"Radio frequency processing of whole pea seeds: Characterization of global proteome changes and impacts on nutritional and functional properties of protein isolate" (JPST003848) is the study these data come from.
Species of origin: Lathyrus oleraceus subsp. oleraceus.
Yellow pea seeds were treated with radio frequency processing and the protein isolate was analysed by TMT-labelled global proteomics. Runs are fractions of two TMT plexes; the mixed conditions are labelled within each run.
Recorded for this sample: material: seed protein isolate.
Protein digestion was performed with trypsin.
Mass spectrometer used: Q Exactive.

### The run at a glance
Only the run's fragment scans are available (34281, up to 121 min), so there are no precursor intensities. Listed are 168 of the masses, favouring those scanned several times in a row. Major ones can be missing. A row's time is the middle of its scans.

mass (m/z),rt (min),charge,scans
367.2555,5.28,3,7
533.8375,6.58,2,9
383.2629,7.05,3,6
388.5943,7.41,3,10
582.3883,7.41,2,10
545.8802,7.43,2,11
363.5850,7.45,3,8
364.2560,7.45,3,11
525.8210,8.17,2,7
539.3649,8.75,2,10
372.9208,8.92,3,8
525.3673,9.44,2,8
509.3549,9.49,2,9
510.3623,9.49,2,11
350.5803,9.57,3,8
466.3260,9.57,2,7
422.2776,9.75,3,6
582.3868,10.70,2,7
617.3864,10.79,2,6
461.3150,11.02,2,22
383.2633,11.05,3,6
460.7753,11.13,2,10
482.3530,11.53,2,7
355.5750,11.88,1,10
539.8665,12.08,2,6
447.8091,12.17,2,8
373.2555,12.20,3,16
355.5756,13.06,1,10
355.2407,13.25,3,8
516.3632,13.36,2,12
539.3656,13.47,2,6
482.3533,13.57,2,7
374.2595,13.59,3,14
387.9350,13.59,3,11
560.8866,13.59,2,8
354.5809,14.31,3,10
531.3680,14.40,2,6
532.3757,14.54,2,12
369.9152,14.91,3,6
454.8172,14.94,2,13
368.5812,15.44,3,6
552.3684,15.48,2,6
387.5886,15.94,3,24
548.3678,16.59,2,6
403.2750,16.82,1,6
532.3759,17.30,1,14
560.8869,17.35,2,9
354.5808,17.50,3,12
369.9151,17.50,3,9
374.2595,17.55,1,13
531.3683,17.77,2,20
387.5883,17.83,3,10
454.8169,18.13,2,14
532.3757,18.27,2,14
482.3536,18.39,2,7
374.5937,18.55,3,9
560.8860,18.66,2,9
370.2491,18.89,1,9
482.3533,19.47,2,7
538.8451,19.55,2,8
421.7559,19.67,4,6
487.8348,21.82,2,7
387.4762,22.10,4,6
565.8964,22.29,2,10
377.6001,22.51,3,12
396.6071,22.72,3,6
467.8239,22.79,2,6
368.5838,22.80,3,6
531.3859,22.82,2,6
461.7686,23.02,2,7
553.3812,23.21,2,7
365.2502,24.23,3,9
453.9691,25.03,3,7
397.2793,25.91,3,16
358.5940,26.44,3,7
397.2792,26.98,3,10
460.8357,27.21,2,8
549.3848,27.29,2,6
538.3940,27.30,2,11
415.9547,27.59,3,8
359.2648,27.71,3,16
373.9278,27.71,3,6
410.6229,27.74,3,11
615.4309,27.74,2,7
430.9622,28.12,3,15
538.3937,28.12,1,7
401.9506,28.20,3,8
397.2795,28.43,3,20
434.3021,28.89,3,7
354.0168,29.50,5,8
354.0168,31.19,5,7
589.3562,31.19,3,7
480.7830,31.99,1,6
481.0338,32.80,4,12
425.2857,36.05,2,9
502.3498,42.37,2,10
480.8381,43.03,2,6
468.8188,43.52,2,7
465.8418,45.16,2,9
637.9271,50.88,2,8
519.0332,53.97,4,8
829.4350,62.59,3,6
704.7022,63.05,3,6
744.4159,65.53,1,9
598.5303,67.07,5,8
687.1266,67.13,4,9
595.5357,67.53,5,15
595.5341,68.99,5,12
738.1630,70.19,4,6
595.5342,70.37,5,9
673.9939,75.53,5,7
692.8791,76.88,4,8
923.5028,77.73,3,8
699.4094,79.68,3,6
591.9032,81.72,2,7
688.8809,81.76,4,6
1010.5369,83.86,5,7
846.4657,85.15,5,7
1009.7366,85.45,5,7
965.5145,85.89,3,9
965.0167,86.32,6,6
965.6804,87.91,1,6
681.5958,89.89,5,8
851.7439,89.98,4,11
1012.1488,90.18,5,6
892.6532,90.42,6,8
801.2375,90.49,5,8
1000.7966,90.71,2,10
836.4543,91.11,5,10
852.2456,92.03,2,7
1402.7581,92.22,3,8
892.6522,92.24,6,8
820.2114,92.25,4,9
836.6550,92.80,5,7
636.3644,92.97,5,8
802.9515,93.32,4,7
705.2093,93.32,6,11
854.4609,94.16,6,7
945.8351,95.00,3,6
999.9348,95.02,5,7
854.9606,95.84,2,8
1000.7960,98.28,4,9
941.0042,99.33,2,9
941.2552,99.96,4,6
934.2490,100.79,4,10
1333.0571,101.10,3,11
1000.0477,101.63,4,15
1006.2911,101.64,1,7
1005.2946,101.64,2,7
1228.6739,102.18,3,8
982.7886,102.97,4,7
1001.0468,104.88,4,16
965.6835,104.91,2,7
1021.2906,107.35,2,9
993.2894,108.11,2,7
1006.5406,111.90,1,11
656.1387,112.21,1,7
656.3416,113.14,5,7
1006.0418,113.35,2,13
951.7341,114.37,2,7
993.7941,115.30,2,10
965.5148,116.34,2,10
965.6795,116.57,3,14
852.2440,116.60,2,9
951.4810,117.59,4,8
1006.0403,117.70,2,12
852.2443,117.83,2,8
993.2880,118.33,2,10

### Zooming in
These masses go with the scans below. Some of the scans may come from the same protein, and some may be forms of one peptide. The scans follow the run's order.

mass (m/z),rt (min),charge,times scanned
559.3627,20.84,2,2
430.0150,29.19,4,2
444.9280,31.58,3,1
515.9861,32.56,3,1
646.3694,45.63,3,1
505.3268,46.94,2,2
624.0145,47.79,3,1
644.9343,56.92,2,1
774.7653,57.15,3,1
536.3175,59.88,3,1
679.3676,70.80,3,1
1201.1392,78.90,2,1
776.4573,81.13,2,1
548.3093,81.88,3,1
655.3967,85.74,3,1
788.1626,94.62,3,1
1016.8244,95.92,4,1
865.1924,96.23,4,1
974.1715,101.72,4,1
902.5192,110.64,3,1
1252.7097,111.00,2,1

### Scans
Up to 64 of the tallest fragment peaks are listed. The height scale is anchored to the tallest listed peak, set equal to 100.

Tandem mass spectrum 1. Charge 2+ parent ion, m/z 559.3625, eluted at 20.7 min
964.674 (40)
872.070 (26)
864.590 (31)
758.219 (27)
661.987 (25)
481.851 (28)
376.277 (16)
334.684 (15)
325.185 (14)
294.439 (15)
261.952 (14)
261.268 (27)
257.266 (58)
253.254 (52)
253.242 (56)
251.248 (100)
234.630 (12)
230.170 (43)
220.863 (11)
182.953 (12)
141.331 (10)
Candidate: not identified

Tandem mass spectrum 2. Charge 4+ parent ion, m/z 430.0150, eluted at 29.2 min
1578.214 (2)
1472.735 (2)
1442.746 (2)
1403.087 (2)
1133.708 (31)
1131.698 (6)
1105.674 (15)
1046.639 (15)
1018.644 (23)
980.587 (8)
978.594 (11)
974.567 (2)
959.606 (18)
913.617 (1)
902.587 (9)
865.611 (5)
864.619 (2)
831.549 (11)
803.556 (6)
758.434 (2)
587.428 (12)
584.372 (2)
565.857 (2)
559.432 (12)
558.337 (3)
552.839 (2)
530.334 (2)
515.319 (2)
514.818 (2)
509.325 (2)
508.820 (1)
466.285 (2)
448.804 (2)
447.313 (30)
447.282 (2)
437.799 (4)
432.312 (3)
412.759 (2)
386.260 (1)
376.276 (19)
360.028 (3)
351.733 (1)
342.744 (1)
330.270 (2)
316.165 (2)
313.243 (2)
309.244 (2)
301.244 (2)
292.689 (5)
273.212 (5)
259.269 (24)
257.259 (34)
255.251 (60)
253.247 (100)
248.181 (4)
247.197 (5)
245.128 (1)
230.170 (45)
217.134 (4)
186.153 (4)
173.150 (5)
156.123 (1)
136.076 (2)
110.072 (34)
Candidate: (tmt)-K(tmt)PFAGSSHAK(tmt)
Match confidence: 99%
Assignments: 110.072 is Imm-H, 230.170 is whole tag, 292.689 is y3++, 316.165 is internal PFA, 342.744 is b2++, 376.276 is y1, 447.313 is y2, 514.818 is b6-H2O++, 558.337 is b7-H2O++, 559.432 is a1, 584.372 is y3, 587.428 is b1, 758.434 is y5, 803.556 is a3, 831.549 is b3, 902.587 is b4, 959.606 is b5, 1018.644 is a6, 1046.639 is b6

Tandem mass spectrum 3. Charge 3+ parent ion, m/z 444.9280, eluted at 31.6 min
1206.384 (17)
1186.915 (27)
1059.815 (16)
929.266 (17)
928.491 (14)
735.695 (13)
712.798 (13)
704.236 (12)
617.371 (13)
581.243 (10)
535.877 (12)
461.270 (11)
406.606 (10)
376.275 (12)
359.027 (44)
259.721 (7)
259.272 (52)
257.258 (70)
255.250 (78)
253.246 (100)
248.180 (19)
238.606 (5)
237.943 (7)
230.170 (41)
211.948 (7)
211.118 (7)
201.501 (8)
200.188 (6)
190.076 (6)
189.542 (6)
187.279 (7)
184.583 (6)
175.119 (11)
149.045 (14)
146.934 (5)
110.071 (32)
Candidate: unassigned

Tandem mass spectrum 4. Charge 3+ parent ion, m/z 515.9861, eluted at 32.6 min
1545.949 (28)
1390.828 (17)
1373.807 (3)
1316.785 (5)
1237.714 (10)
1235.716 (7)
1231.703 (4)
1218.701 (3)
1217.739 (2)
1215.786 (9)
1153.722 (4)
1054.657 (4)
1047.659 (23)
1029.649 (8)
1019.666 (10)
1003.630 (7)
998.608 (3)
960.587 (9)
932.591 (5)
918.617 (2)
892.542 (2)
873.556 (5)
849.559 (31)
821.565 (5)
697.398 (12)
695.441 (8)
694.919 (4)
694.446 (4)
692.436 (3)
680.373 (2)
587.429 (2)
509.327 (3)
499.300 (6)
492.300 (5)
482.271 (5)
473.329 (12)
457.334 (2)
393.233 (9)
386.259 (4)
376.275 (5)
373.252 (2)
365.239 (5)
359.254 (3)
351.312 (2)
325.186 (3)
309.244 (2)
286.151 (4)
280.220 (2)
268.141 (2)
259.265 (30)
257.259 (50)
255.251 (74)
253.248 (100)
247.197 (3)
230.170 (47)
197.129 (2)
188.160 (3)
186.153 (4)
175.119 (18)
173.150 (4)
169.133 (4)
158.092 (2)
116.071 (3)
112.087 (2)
Candidate: (tmt)-YVK(tmt)PTPVQR
Match confidence: 90%
Assignments: 112.087 is Imm-R-NH3, 158.092 is y1-NH3, 175.119 is y1, 230.170 is whole tag, 286.151 is y2-NH3, 325.186 is internal PVQ, 365.239 is a1, 393.233 is b1, 482.271 is y4-NH3, 492.300 is b2, 499.300 is y4, 680.373 is y6-NH3, 697.398 is y6, 821.565 is a3, 849.559 is b3, 1019.666 is a5, 1029.649 is b5-H2O, 1047.659 is b5, 1054.657 is y7, 1153.722 is y8, 1545.949 is precursor

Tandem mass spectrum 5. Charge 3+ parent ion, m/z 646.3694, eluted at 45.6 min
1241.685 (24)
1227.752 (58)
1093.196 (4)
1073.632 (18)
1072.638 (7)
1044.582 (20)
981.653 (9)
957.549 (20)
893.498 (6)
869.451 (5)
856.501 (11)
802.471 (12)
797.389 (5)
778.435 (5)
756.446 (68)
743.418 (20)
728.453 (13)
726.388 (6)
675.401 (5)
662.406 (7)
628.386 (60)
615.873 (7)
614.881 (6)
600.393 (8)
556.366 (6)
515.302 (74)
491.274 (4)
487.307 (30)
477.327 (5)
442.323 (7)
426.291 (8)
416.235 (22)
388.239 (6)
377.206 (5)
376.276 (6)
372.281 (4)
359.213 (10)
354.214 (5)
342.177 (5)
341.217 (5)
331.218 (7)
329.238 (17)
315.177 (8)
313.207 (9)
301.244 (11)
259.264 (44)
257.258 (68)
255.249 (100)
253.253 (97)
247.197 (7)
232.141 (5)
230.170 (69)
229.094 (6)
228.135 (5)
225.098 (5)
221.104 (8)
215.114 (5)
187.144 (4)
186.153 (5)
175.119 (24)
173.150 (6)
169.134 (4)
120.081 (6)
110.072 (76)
Candidate: (tmt)-EGVIQHSTINNLGIGR
Match confidence: 90%
Assignments: 110.072 is Imm-H, 175.119 is y1, 215.114 is y2-NH3, 228.135 is internal GIG, 230.170 is whole tag, 232.141 is y2, 331.218 is a1, 341.217 is internal VIQ, 342.177 is internal INN, 359.213 is b1, 388.239 is a2, 416.235 is b2, 487.307 is a3, 515.302 is b3, 600.393 is a4, 628.386 is b4, 726.388 is y7-NH3, 728.453 is a5, 743.418 is y7, 756.446 is b5, 856.501 is y8, 893.498 is b6, 957.549 is y9, 1044.582 is y10

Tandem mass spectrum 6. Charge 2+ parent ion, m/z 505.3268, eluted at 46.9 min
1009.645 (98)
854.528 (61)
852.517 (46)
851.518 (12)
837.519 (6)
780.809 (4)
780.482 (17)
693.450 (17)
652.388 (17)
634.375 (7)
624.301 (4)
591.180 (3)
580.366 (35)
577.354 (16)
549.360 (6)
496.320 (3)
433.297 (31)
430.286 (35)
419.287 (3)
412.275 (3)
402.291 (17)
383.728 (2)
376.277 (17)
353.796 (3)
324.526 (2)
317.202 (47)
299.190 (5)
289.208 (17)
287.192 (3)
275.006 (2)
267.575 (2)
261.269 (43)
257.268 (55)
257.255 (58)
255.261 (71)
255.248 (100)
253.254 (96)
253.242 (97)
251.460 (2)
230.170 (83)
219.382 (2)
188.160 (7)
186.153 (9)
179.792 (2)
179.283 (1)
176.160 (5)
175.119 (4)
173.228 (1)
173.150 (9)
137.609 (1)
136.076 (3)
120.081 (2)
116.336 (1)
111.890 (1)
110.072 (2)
Candidate: no reliable match

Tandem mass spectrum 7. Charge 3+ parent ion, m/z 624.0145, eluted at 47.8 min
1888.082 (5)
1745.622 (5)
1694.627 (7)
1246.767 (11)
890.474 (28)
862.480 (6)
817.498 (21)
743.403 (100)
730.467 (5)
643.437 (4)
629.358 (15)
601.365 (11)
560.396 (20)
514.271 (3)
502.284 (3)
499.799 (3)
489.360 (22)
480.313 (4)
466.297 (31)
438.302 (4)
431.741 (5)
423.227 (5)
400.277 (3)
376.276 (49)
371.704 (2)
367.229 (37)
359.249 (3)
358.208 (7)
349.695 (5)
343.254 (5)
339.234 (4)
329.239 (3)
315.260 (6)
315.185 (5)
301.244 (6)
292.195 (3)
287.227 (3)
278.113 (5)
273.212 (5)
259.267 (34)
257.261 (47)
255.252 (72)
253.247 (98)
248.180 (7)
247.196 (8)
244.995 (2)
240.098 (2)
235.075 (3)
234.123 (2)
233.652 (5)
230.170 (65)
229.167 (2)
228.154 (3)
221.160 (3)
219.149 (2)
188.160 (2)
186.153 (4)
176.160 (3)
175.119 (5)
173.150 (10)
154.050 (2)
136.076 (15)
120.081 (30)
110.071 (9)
Candidate: (tmt)-HVYNFVSSM(ox)ALK(tmt)
Match confidence: 99%
Assignments: 110.071 is Imm-H, 120.081 is Imm-F, 136.076 is Imm-Y, 230.170 is whole tag, 233.652 is b2++, 235.075 is internal SM(ox), 278.113 is internal YN, 315.185 is b3++, 339.234 is a1, 359.249 is y1-NH3, 367.229 is b1, 376.276 is y1, 438.302 is a2, 466.297 is b2, 489.360 is y2, 560.396 is y3, 601.365 is a3, 629.358 is b3, 643.437 is y4-CH4SO, 730.467 is y5-CH4SO, 743.403 is b4, 817.498 is y6-CH4SO, 862.480 is a5, 890.474 is b5

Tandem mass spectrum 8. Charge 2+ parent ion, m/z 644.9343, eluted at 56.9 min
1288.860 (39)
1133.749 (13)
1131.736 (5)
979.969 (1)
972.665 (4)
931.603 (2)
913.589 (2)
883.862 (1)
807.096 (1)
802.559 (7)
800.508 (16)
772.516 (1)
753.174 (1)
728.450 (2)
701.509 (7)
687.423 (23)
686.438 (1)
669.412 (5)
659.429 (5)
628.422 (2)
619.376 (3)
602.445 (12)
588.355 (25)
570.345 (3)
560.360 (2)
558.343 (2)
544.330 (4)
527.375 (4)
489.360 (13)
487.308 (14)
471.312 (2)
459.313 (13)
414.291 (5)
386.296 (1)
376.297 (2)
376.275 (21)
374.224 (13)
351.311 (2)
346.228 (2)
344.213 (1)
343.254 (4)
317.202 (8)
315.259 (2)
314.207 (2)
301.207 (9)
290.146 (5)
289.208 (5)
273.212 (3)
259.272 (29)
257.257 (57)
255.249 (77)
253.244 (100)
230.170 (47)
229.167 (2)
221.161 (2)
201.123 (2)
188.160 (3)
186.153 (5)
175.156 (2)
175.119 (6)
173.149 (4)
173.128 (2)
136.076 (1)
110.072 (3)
Candidate: (tmt)-SGITVILK(tmt)
Match confidence: 99%
Assignments: 230.170 is whole tag, 289.208 is a1, 314.207 is internal ITV, 317.202 is b1, 346.228 is a2, 374.224 is b2, 376.275 is y1, 459.313 is a3, 487.308 is b3, 489.360 is y2, 560.360 is a4, 570.345 is b4-H2O, 588.355 is b4, 602.445 is y3, 659.429 is a5, 669.412 is b5-H2O, 687.423 is b5, 701.509 is y4, 772.516 is a6, 800.508 is b6, 802.559 is y5, 913.589 is b7, 972.665 is y7, 1288.860 is precursor

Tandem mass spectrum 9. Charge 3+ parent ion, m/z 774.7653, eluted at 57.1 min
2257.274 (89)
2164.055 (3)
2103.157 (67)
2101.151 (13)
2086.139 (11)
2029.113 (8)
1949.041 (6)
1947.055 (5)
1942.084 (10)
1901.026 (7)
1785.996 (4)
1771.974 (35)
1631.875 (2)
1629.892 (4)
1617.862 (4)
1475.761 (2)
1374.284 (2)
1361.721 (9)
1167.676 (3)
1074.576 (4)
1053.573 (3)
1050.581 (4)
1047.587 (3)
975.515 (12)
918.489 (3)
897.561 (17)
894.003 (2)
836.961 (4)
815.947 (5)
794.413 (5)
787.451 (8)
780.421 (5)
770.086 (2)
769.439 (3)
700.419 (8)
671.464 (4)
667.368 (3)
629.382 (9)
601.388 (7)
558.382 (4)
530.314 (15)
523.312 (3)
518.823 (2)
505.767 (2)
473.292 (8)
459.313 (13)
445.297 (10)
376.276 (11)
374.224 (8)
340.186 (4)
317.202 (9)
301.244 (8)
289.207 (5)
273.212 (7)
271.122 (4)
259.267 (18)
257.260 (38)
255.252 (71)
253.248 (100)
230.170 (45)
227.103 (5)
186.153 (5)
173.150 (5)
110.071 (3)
Candidate: (tmt)-SGVGVASMGVMRPELVM(ox)K(tmt)
Match confidence: 99%
Assignments: 230.170 is whole tag, 289.207 is a1, 317.202 is b1, 374.224 is b2, 376.276 is y1, 445.297 is a3, 459.313 is y2-CH4SO, 473.292 is b3, 523.312 is y2, 530.314 is b4, 558.382 is y3-CH4SO, 601.388 is a5, 629.382 is b5, 671.464 is y4-CH4SO, 700.419 is b6, 769.439 is b7-H2O, 787.451 is b7, 794.413 is b14++, 897.561 is y6-CH4SO, 918.489 is b8, 975.515 is b9, 1074.576 is b10, 1361.721 is b12, 1629.892 is y13-CH4SO, 1785.996 is y15-CH4SO, 1942.084 is y17-CH4SO

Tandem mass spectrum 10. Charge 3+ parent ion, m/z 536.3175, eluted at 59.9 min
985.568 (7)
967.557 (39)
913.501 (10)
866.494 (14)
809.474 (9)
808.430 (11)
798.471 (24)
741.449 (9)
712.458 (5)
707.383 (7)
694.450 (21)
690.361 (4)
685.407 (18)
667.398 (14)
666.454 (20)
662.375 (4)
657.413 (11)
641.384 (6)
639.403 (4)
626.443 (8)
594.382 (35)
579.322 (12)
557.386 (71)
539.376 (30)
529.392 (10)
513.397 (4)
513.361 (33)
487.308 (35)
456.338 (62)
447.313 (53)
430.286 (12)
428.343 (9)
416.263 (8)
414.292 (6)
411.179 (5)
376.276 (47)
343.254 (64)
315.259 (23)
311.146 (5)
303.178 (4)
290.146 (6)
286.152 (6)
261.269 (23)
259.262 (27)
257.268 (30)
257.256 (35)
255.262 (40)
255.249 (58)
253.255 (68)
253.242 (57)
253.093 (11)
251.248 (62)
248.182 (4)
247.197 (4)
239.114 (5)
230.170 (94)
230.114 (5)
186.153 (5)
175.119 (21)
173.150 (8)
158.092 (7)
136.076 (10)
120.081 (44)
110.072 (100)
Candidate: (tmt)-LLTHN(deam)GFFAK(tmt)
Match confidence: 99%
Assignments: 110.072 is Imm-H, 120.081 is Imm-F, 230.170 is whole tag, 239.114 is internal TH, 253.093 is internal HN(deam), 315.259 is a1, 343.254 is b1, 376.276 is y1, 428.343 is a2, 430.286 is y2-NH3, 447.313 is y2, 456.338 is b2, 529.392 is a3, 539.376 is b3-H2O, 557.386 is b3, 594.382 is y3, 666.454 is a4, 694.450 is b4, 741.449 is y4, 798.471 is y5, 809.474 is b5, 866.494 is b6, 913.501 is y6

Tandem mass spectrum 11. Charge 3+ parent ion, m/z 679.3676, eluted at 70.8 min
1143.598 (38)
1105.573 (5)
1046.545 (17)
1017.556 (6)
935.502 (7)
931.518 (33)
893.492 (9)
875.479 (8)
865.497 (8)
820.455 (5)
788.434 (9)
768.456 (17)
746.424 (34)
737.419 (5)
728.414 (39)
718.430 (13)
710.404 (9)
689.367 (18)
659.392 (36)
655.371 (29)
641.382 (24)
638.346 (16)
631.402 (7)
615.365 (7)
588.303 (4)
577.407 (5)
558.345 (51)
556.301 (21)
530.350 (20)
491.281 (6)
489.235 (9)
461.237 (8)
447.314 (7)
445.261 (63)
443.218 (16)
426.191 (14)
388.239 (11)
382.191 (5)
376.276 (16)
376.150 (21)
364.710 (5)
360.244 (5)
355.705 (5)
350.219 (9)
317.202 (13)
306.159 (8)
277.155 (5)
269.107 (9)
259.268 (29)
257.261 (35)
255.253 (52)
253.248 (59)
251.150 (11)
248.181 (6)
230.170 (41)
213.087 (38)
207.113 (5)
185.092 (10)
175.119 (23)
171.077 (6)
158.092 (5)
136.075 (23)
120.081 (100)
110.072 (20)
Candidate: (tmt)-SAGLTSFPDYLVLHMR
Match confidence: 99%
Assignments: 110.072 is Imm-H, 120.081 is Imm-F, 136.075 is Imm-Y, 158.092 is y1-NH3, 175.119 is y1, 185.092 is internal PD-CO, 213.087 is internal PD, 230.170 is whole tag, 251.150 is internal LH, 269.107 is internal HM, 277.155 is internal YL, 306.159 is y2, 317.202 is b1, 350.219 is internal VLH, 360.244 is a2, 376.150 is internal PDY, 382.191 is internal LHM, 388.239 is b2, 426.191 is y3-NH3, 443.218 is y3, 445.261 is b3, 489.235 is internal PDYL, 530.350 is a4, 556.301 is y4, 558.345 is b4, 588.303 is internal PDYLV, 638.346 is y5-NH3, 641.382 is b5-H2O, 655.371 is y5, 659.392 is b5, 718.430 is a6, 728.414 is b6-H2O, 746.424 is b6, 768.456 is y6, 865.497 is a7, 875.479 is b7-H2O, 893.492 is b7, 931.518 is y7, 1046.545 is y8, 1105.573 is b9, 1143.598 is y9

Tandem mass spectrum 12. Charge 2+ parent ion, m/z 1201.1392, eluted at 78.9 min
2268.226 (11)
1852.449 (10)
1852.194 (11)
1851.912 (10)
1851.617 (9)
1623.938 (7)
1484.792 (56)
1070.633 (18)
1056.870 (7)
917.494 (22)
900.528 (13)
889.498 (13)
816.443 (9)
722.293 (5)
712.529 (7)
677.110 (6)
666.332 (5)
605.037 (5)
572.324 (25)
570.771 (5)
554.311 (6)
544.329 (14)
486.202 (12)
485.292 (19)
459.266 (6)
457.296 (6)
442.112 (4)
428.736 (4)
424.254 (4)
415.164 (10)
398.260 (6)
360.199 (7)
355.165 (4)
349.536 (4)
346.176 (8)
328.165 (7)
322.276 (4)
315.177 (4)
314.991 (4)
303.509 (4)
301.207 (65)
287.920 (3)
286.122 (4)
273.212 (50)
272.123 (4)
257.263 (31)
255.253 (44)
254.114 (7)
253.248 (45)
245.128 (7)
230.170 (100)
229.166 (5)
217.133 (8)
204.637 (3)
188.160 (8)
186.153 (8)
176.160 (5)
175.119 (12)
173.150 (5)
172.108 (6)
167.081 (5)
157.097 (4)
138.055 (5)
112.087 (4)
Candidate: (tmt)-APSSPFTPGMEAVGIVTAVGAGR
Match confidence: 99%
Assignments: 112.087 is Imm-R-NH3, 175.119 is y1, 230.170 is whole tag, 254.114 is internal PSS-H2O, 272.123 is internal PSS, 273.212 is a1, 286.122 is internal PGM, 301.207 is b1, 328.165 is internal PFT-H2O, 346.176 is internal PFT, 360.199 is y4, 398.260 is b2, 415.164 is internal PGME, 457.296 is a3, 459.266 is y5, 485.292 is b3, 486.202 is internal PGMEA, 544.329 is a4, 554.311 is b4-H2O, 572.324 is b4, 816.443 is b6, 889.498 is a7, 900.528 is y10, 917.494 is b7, 1070.633 is y12, 1484.792 is y16

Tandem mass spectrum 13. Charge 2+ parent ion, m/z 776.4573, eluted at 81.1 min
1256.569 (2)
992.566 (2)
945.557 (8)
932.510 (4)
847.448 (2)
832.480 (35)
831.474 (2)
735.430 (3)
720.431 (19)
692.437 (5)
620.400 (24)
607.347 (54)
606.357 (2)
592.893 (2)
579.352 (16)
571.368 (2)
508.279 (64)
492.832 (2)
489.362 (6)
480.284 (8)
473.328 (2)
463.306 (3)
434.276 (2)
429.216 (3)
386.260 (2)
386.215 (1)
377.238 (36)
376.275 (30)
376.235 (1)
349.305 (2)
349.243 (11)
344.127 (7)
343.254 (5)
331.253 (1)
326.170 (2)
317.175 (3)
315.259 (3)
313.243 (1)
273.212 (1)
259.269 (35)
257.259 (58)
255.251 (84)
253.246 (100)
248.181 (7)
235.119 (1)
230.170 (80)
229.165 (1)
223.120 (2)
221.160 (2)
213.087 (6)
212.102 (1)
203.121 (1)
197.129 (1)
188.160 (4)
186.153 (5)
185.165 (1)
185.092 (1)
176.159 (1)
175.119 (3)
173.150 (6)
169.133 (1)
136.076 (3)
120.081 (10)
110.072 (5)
Candidate: (tmt)-FMVIPDMLK(tmt)
Match confidence: 99%
Assignments: 120.081 is Imm-F, 185.092 is internal PD-CO, 213.087 is internal PD, 230.170 is whole tag, 326.170 is internal IPD, 344.127 is internal PDM, 349.243 is a1, 376.275 is y1, 377.238 is b1, 480.284 is a2, 489.362 is y2, 508.279 is b2, 579.352 is a3, 607.347 is b3, 620.400 is y3, 692.437 is a4, 720.431 is b4, 735.430 is y4, 832.480 is y5, 932.510 is b6, 945.557 is y6

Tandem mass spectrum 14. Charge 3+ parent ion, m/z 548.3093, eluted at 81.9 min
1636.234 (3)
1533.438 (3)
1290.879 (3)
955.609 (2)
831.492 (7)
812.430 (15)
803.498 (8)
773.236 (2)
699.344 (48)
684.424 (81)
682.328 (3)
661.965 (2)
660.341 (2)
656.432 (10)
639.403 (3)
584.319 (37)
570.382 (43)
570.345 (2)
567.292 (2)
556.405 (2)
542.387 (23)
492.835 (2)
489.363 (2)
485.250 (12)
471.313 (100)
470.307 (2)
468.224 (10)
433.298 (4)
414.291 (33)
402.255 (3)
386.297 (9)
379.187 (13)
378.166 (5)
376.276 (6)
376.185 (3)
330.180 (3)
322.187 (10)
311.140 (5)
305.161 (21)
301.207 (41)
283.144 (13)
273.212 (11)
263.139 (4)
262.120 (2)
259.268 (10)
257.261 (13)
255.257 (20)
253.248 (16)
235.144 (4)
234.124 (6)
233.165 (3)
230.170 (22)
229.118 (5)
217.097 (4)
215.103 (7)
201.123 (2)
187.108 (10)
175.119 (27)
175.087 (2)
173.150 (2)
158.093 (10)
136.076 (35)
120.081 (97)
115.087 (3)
Candidate: (tmt)-AIGVNFIDVYFR
Match confidence: 99%
Assignments: 120.081 is Imm-F, 136.076 is Imm-Y, 158.093 is y1-NH3, 175.119 is y1, 187.108 is internal DV-CO, 201.123 is internal ID-CO, 215.103 is internal DV, 229.118 is internal ID, 230.170 is whole tag, 234.124 is internal NF-CO, 235.144 is internal VY-CO, 262.120 is internal NF, 263.139 is internal VY, 273.212 is a1, 283.144 is internal YF-CO, 301.207 is b1, 305.161 is y2-NH3, 311.140 is internal YF, 322.187 is y2, 376.185 is internal FID, 378.166 is internal DVY, 386.297 is a2, 414.291 is b2, 468.224 is y3-NH3, 471.313 is b3, 485.250 is y3, 542.387 is a4, 567.292 is y4-NH3, 570.382 is b4, 584.319 is y4, 656.432 is a5, 684.424 is b5, 699.344 is y5, 803.498 is a6, 812.430 is y6, 831.492 is b6

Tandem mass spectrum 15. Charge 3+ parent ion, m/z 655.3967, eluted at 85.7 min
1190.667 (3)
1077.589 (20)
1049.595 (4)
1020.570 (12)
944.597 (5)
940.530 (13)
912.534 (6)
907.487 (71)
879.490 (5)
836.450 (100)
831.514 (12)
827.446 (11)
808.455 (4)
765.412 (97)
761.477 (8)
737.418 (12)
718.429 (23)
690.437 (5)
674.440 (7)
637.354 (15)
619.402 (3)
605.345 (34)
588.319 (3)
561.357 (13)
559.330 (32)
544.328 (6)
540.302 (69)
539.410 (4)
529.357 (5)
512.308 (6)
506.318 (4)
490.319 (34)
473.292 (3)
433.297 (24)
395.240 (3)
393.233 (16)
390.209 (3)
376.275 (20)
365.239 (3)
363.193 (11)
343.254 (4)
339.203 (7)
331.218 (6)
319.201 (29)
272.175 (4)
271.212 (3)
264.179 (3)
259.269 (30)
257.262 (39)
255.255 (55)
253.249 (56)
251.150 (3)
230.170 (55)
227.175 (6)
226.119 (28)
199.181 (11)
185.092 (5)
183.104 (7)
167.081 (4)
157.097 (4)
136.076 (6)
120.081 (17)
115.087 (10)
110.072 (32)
Candidate: (tmt)-YFPQAAILLLDNK(tmt)
Match confidence: 99%
Assignments: 120.081 is Imm-F, 136.076 is Imm-Y, 199.181 is internal IL-CO, 226.119 is internal PQ, 227.175 is internal IL, 230.170 is whole tag, 365.239 is a1, 376.275 is y1, 393.233 is b1, 473.292 is y2-NH3, 490.319 is y2, 512.308 is a2, 540.302 is b2, 588.319 is y3-NH3, 605.345 is y3, 637.354 is b3, 718.429 is y4, 737.418 is a4, 765.412 is b4, 808.455 is a5, 831.514 is y5, 836.450 is b5, 879.490 is a6, 907.487 is b6, 944.597 is y6, 1020.570 is b7

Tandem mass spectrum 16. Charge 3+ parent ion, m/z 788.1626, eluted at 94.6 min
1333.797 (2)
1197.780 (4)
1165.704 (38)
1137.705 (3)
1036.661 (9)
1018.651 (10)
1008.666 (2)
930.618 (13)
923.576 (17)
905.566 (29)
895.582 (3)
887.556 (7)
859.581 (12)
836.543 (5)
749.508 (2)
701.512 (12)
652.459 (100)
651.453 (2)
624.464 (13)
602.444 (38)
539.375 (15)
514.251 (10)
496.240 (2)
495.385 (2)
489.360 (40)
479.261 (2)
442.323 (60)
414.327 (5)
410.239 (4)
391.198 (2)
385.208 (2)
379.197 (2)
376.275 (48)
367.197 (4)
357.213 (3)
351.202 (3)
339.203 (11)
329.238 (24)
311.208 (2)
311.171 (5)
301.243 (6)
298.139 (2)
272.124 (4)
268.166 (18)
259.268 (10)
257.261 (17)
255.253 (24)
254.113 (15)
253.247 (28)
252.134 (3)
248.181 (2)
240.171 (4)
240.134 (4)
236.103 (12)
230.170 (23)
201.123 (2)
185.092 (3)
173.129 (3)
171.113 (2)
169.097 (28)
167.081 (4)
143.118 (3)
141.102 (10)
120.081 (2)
Candidate: (tmt)-VIPIPSSIEPAVAASVLLK(tmt)
Match confidence: 99%
Assignments: 141.102 is internal PA-CO, 143.118 is internal AV-CO, 167.081 is internal PS-H2O, 169.097 is internal PA, 171.113 is internal AV, 173.129 is internal SI-CO, 185.092 is internal PS, 201.123 is internal SI, 230.170 is whole tag, 254.113 is internal PSS-H2O, 268.166 is internal PAV, 272.124 is internal PSS, 298.139 is internal EPA, 301.243 is a1, 329.238 is b1, 339.203 is internal PAVA, 376.275 is y1, 385.208 is internal IPSS, 410.239 is internal PAVAA, 414.327 is a2, 442.323 is b2, 489.360 is y2, 514.251 is internal PSSIE, 539.375 is b3, 602.444 is y3, 624.464 is a4, 652.459 is b4, 701.512 is y4, 749.508 is b5, 836.543 is b6, 859.581 is y6, 895.582 is a7, 905.566 is b7-H2O, 923.576 is b7, 930.618 is y7, 1008.666 is a8, 1018.651 is b8-H2O, 1036.661 is b8, 1137.705 is a9, 1165.704 is b9, 1197.780 is y10, 1333.797 is b11

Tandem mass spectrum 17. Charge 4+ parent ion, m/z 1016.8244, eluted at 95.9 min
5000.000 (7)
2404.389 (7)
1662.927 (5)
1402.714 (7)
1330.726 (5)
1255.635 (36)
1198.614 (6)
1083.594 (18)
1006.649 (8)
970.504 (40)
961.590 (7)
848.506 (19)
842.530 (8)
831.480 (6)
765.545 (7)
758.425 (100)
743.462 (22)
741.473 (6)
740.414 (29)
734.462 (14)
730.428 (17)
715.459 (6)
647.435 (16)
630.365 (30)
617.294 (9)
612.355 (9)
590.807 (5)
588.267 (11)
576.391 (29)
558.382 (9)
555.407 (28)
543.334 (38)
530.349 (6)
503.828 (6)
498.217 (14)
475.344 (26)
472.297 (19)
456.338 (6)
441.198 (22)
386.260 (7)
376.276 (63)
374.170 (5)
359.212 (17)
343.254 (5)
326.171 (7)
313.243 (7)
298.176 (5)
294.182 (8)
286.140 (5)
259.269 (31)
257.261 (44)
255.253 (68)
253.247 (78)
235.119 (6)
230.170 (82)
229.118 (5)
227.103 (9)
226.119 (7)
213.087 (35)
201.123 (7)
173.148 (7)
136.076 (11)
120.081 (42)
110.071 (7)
Candidate: (tmt)-ILVPLTASLYVPATLQDPHHVLVDIGTGYFVEK(tmt)
Match confidence: 55%
Other possibilities: none of these (45%)
Assignments: 110.071 is Imm-H, 120.081 is Imm-F, 136.076 is Imm-Y, 230.170 is whole tag, 294.182 is y3-NH3++, 343.254 is b1, 376.276 is y1, 456.338 is b2, 555.407 is b3, 765.545 is b5, 1006.649 is b8-H2O

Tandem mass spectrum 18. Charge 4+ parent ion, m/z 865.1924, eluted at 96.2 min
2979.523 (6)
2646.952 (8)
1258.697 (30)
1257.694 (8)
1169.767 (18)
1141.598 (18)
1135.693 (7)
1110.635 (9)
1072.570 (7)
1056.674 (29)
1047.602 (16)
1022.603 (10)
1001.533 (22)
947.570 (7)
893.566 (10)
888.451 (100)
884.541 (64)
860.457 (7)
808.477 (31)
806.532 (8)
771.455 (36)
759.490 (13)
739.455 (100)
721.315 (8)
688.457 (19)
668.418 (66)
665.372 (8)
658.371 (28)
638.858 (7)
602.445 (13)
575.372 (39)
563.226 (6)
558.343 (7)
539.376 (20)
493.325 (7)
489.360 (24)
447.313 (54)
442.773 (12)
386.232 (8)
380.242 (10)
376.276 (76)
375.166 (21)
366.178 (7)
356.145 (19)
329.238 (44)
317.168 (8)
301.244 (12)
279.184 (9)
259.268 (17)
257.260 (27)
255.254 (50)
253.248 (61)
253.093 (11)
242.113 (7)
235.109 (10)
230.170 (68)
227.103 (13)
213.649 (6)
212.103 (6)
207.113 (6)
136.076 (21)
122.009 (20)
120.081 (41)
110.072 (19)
Candidate: [+229.1629]-VPLEAC[+45.9877]LASFSSPEEIHDFYSTALQAK[+229.1629]
Match confidence: 90%
Assignments: 110.072 is Imm-H, 120.081 is Imm-F, 136.076 is Imm-Y, 207.113 is internal SF-CO, 227.103 is internal PE, 230.170 is whole tag, 235.109 is internal SF, 253.093 is internal HD, 301.244 is a1, 329.238 is b1, 356.145 is internal PEE, 366.178 is internal IHD, 376.276 is y1, 447.313 is y2, 539.376 is b3, 558.343 is y3-NH3, 563.226 is internal HDFY, 575.372 is y3, 668.418 is b4, 688.457 is y4, 721.315 is internal PEEIHD, 739.455 is b5, 759.490 is y5, 860.457 is a6, 888.451 is b6, 947.570 is y7, 1001.533 is b7, 1072.570 is b8, 1110.635 is y8, 1141.598 is b9-H2O, 1257.694 is y9

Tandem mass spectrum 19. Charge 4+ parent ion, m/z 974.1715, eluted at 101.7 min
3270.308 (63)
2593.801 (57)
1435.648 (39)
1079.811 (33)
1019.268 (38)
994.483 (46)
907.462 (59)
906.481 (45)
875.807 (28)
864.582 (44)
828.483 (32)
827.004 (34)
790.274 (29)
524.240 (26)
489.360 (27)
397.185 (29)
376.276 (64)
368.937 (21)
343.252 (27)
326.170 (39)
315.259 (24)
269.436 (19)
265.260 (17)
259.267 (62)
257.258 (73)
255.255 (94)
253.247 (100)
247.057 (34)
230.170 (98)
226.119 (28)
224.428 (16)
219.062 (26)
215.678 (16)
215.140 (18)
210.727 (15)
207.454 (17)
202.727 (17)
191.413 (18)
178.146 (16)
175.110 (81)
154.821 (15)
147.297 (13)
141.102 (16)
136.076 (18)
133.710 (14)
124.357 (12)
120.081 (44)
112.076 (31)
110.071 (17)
Candidate: unidentified

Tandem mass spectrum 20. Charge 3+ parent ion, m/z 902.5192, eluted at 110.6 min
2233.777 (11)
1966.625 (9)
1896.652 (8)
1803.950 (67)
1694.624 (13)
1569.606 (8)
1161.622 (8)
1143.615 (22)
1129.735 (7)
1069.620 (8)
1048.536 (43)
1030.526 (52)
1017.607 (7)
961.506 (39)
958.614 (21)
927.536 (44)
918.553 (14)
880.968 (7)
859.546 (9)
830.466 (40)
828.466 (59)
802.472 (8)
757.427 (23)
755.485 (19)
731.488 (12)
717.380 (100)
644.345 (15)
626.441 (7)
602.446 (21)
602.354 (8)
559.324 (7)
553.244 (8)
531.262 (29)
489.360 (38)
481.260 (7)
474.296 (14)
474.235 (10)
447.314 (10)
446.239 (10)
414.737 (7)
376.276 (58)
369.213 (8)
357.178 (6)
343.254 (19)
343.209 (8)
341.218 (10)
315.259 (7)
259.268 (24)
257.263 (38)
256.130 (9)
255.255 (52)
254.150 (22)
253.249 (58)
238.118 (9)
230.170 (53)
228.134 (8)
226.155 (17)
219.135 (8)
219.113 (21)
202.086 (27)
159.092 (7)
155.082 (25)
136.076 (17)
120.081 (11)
Candidate: (tmt)-LMGADLMSIPGVYGIVQELIK(tmt)
Match confidence: 99%
Assignments: 136.076 is Imm-Y, 230.170 is whole tag, 254.150 is internal PGV, 315.259 is a1, 341.218 is internal IVQ, 343.254 is b1, 357.178 is internal VQE, 376.276 is y1, 474.235 is internal PGVYG, 474.296 is b2, 489.360 is y2, 602.354 is b4, 602.446 is y3, 717.380 is b5, 731.488 is y4, 802.472 is a6, 830.466 is b6, 859.546 is y5, 958.614 is y6, 961.506 is b7, 1030.526 is b8-H2O, 1048.536 is b8, 1143.615 is b9-H2O, 1161.622 is b9

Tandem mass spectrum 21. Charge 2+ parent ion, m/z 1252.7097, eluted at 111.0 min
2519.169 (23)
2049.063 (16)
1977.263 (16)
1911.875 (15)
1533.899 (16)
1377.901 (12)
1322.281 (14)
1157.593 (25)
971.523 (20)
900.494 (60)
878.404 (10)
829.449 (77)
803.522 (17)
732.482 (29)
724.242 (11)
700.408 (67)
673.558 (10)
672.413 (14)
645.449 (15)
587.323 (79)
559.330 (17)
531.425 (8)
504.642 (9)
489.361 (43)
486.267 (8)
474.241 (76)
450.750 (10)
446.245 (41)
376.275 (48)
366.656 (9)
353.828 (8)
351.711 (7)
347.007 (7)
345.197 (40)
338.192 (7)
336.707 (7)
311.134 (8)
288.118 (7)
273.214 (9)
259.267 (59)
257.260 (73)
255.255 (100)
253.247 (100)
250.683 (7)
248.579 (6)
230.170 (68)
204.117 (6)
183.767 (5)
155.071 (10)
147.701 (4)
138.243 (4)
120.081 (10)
Candidate: (tmt)-DELLEAAGELFANVASGVLK(tmt)
Match confidence: 99%
Assignments: 120.081 is Imm-F, 230.170 is whole tag, 345.197 is b1, 376.275 is y1, 446.245 is a2, 474.241 is b2, 489.361 is y2, 559.330 is a3, 587.323 is b3, 645.449 is y4, 672.413 is a4, 700.408 is b4, 732.482 is y5, 803.522 is y6, 829.449 is b5, 900.494 is b6, 971.523 is b7, 1157.593 is b9, 1533.899 is y13

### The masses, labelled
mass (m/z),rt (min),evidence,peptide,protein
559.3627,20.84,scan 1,not assigned,-
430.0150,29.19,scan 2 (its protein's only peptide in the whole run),(tmt)-K(tmt)PFAGSSHAK(tmt),Ribosomal 40S subunit protein S23B (A0A9D5B0Y2) (rests on one peptide)
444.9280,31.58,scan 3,not assigned,-
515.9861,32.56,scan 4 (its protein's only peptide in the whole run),(tmt)-YVK(tmt)PTPVQR,RNA helicase (A0A9D4WP50) (rests on one peptide)
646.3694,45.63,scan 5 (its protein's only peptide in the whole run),(tmt)-EGVIQHSTINNLGIGR,thioredoxin-dependent peroxiredoxin (A0A9D4XUG1) (rests on one peptide)
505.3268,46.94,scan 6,not assigned,-
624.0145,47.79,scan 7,(tmt)-HVYNFVSSM(ox)ALK(tmt),HMM1
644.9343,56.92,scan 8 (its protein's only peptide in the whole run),(tmt)-SGITVILK(tmt),Glucose-1-phosphate adenylyltransferase (A0A9D4WIQ9) (rests on one peptide)
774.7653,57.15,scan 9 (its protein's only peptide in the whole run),(tmt)-SGVGVASMGVMRPELVM(ox)K(tmt),V-type proton ATPase proteolipid subunit (A0A9D5BCW8) (rests on one peptide)
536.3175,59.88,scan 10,(tmt)-LLTHN(deam)GFFAK(tmt),HMM1 (or a close relative)
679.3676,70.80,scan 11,(tmt)-SAGLTSFPDYLVLHMR,Ubiquitin carboxyl-terminal hydrolase (A0A9D5AN76)
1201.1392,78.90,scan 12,(tmt)-APSSPFTPGMEAVGIVTAVGAGR,Probable quinone oxidoreductase (A0A9D4VXP2)
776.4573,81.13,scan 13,(tmt)-FMVIPDMLK(tmt),Small nuclear ribonucleoprotein Sm D3 (A0A9D4VJZ4)
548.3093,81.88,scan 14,(tmt)-AIGVNFIDVYFR,Probable quinone oxidoreductase (A0A9D4VXP2)
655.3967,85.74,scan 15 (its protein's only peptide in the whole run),(tmt)-YFPQAAILLLDNK(tmt),MPN domain-containing protein (A0A9D4Y6M4) (rests on one peptide)
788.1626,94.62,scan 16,(tmt)-VIPIPSSIEPAVAASVLLK(tmt),Probable quinone oxidoreductase (A0A9D4VXP2)
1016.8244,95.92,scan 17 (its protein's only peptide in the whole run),(tmt)-ILVPLTASLYVPATLQDPHHVLVDIGTGYFVEK(tmt) (uncertain),"Prefoldin subunit 5 (A0A9D4WFD6), if the peptide is right (rests on one peptide)"
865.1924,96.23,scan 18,[+229.1629]-VPLEAC[+45.9877]LASFSSPEEIHDFYSTALQAK[+229.1629],Ubiquitin carboxyl-terminal hydrolase (A0A9D5AN76)
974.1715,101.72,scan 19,not assigned,-
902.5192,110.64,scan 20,(tmt)-LMGADLMSIPGVYGIVQELIK(tmt),Synaptotagmin-2 (A0A9D4VSB3)
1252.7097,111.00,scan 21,(tmt)-DELLEAAGELFANVASGVLK(tmt),Probable quinone oxidoreductase (A0A9D4VXP2)

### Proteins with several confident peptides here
- Scans 7 and 10: 2 peptides of (+)-6a-hydroxymaackiain 3-O-methyltransferase 1 (HMM1, O24305). These scans cover residues 23-34 and 77-86 of its 360 residues. 1 of the peptides could also come from a close relative.
- Scans 11 and 18: 2 peptides of Ubiquitin carboxyl-terminal hydrolase (KIW84_056941, A0A9D5AN76). These scans cover residues 518-544 and 550-565 of its 807 residues.
- Scans 12, 14, 16 and 21: 4 peptides of Probable quinone oxidoreductase (KIW84_076259, A0A9D4VXP2). These scans cover residues 87-98, 104-126, 156-174 and 323-342 of its 374 residues.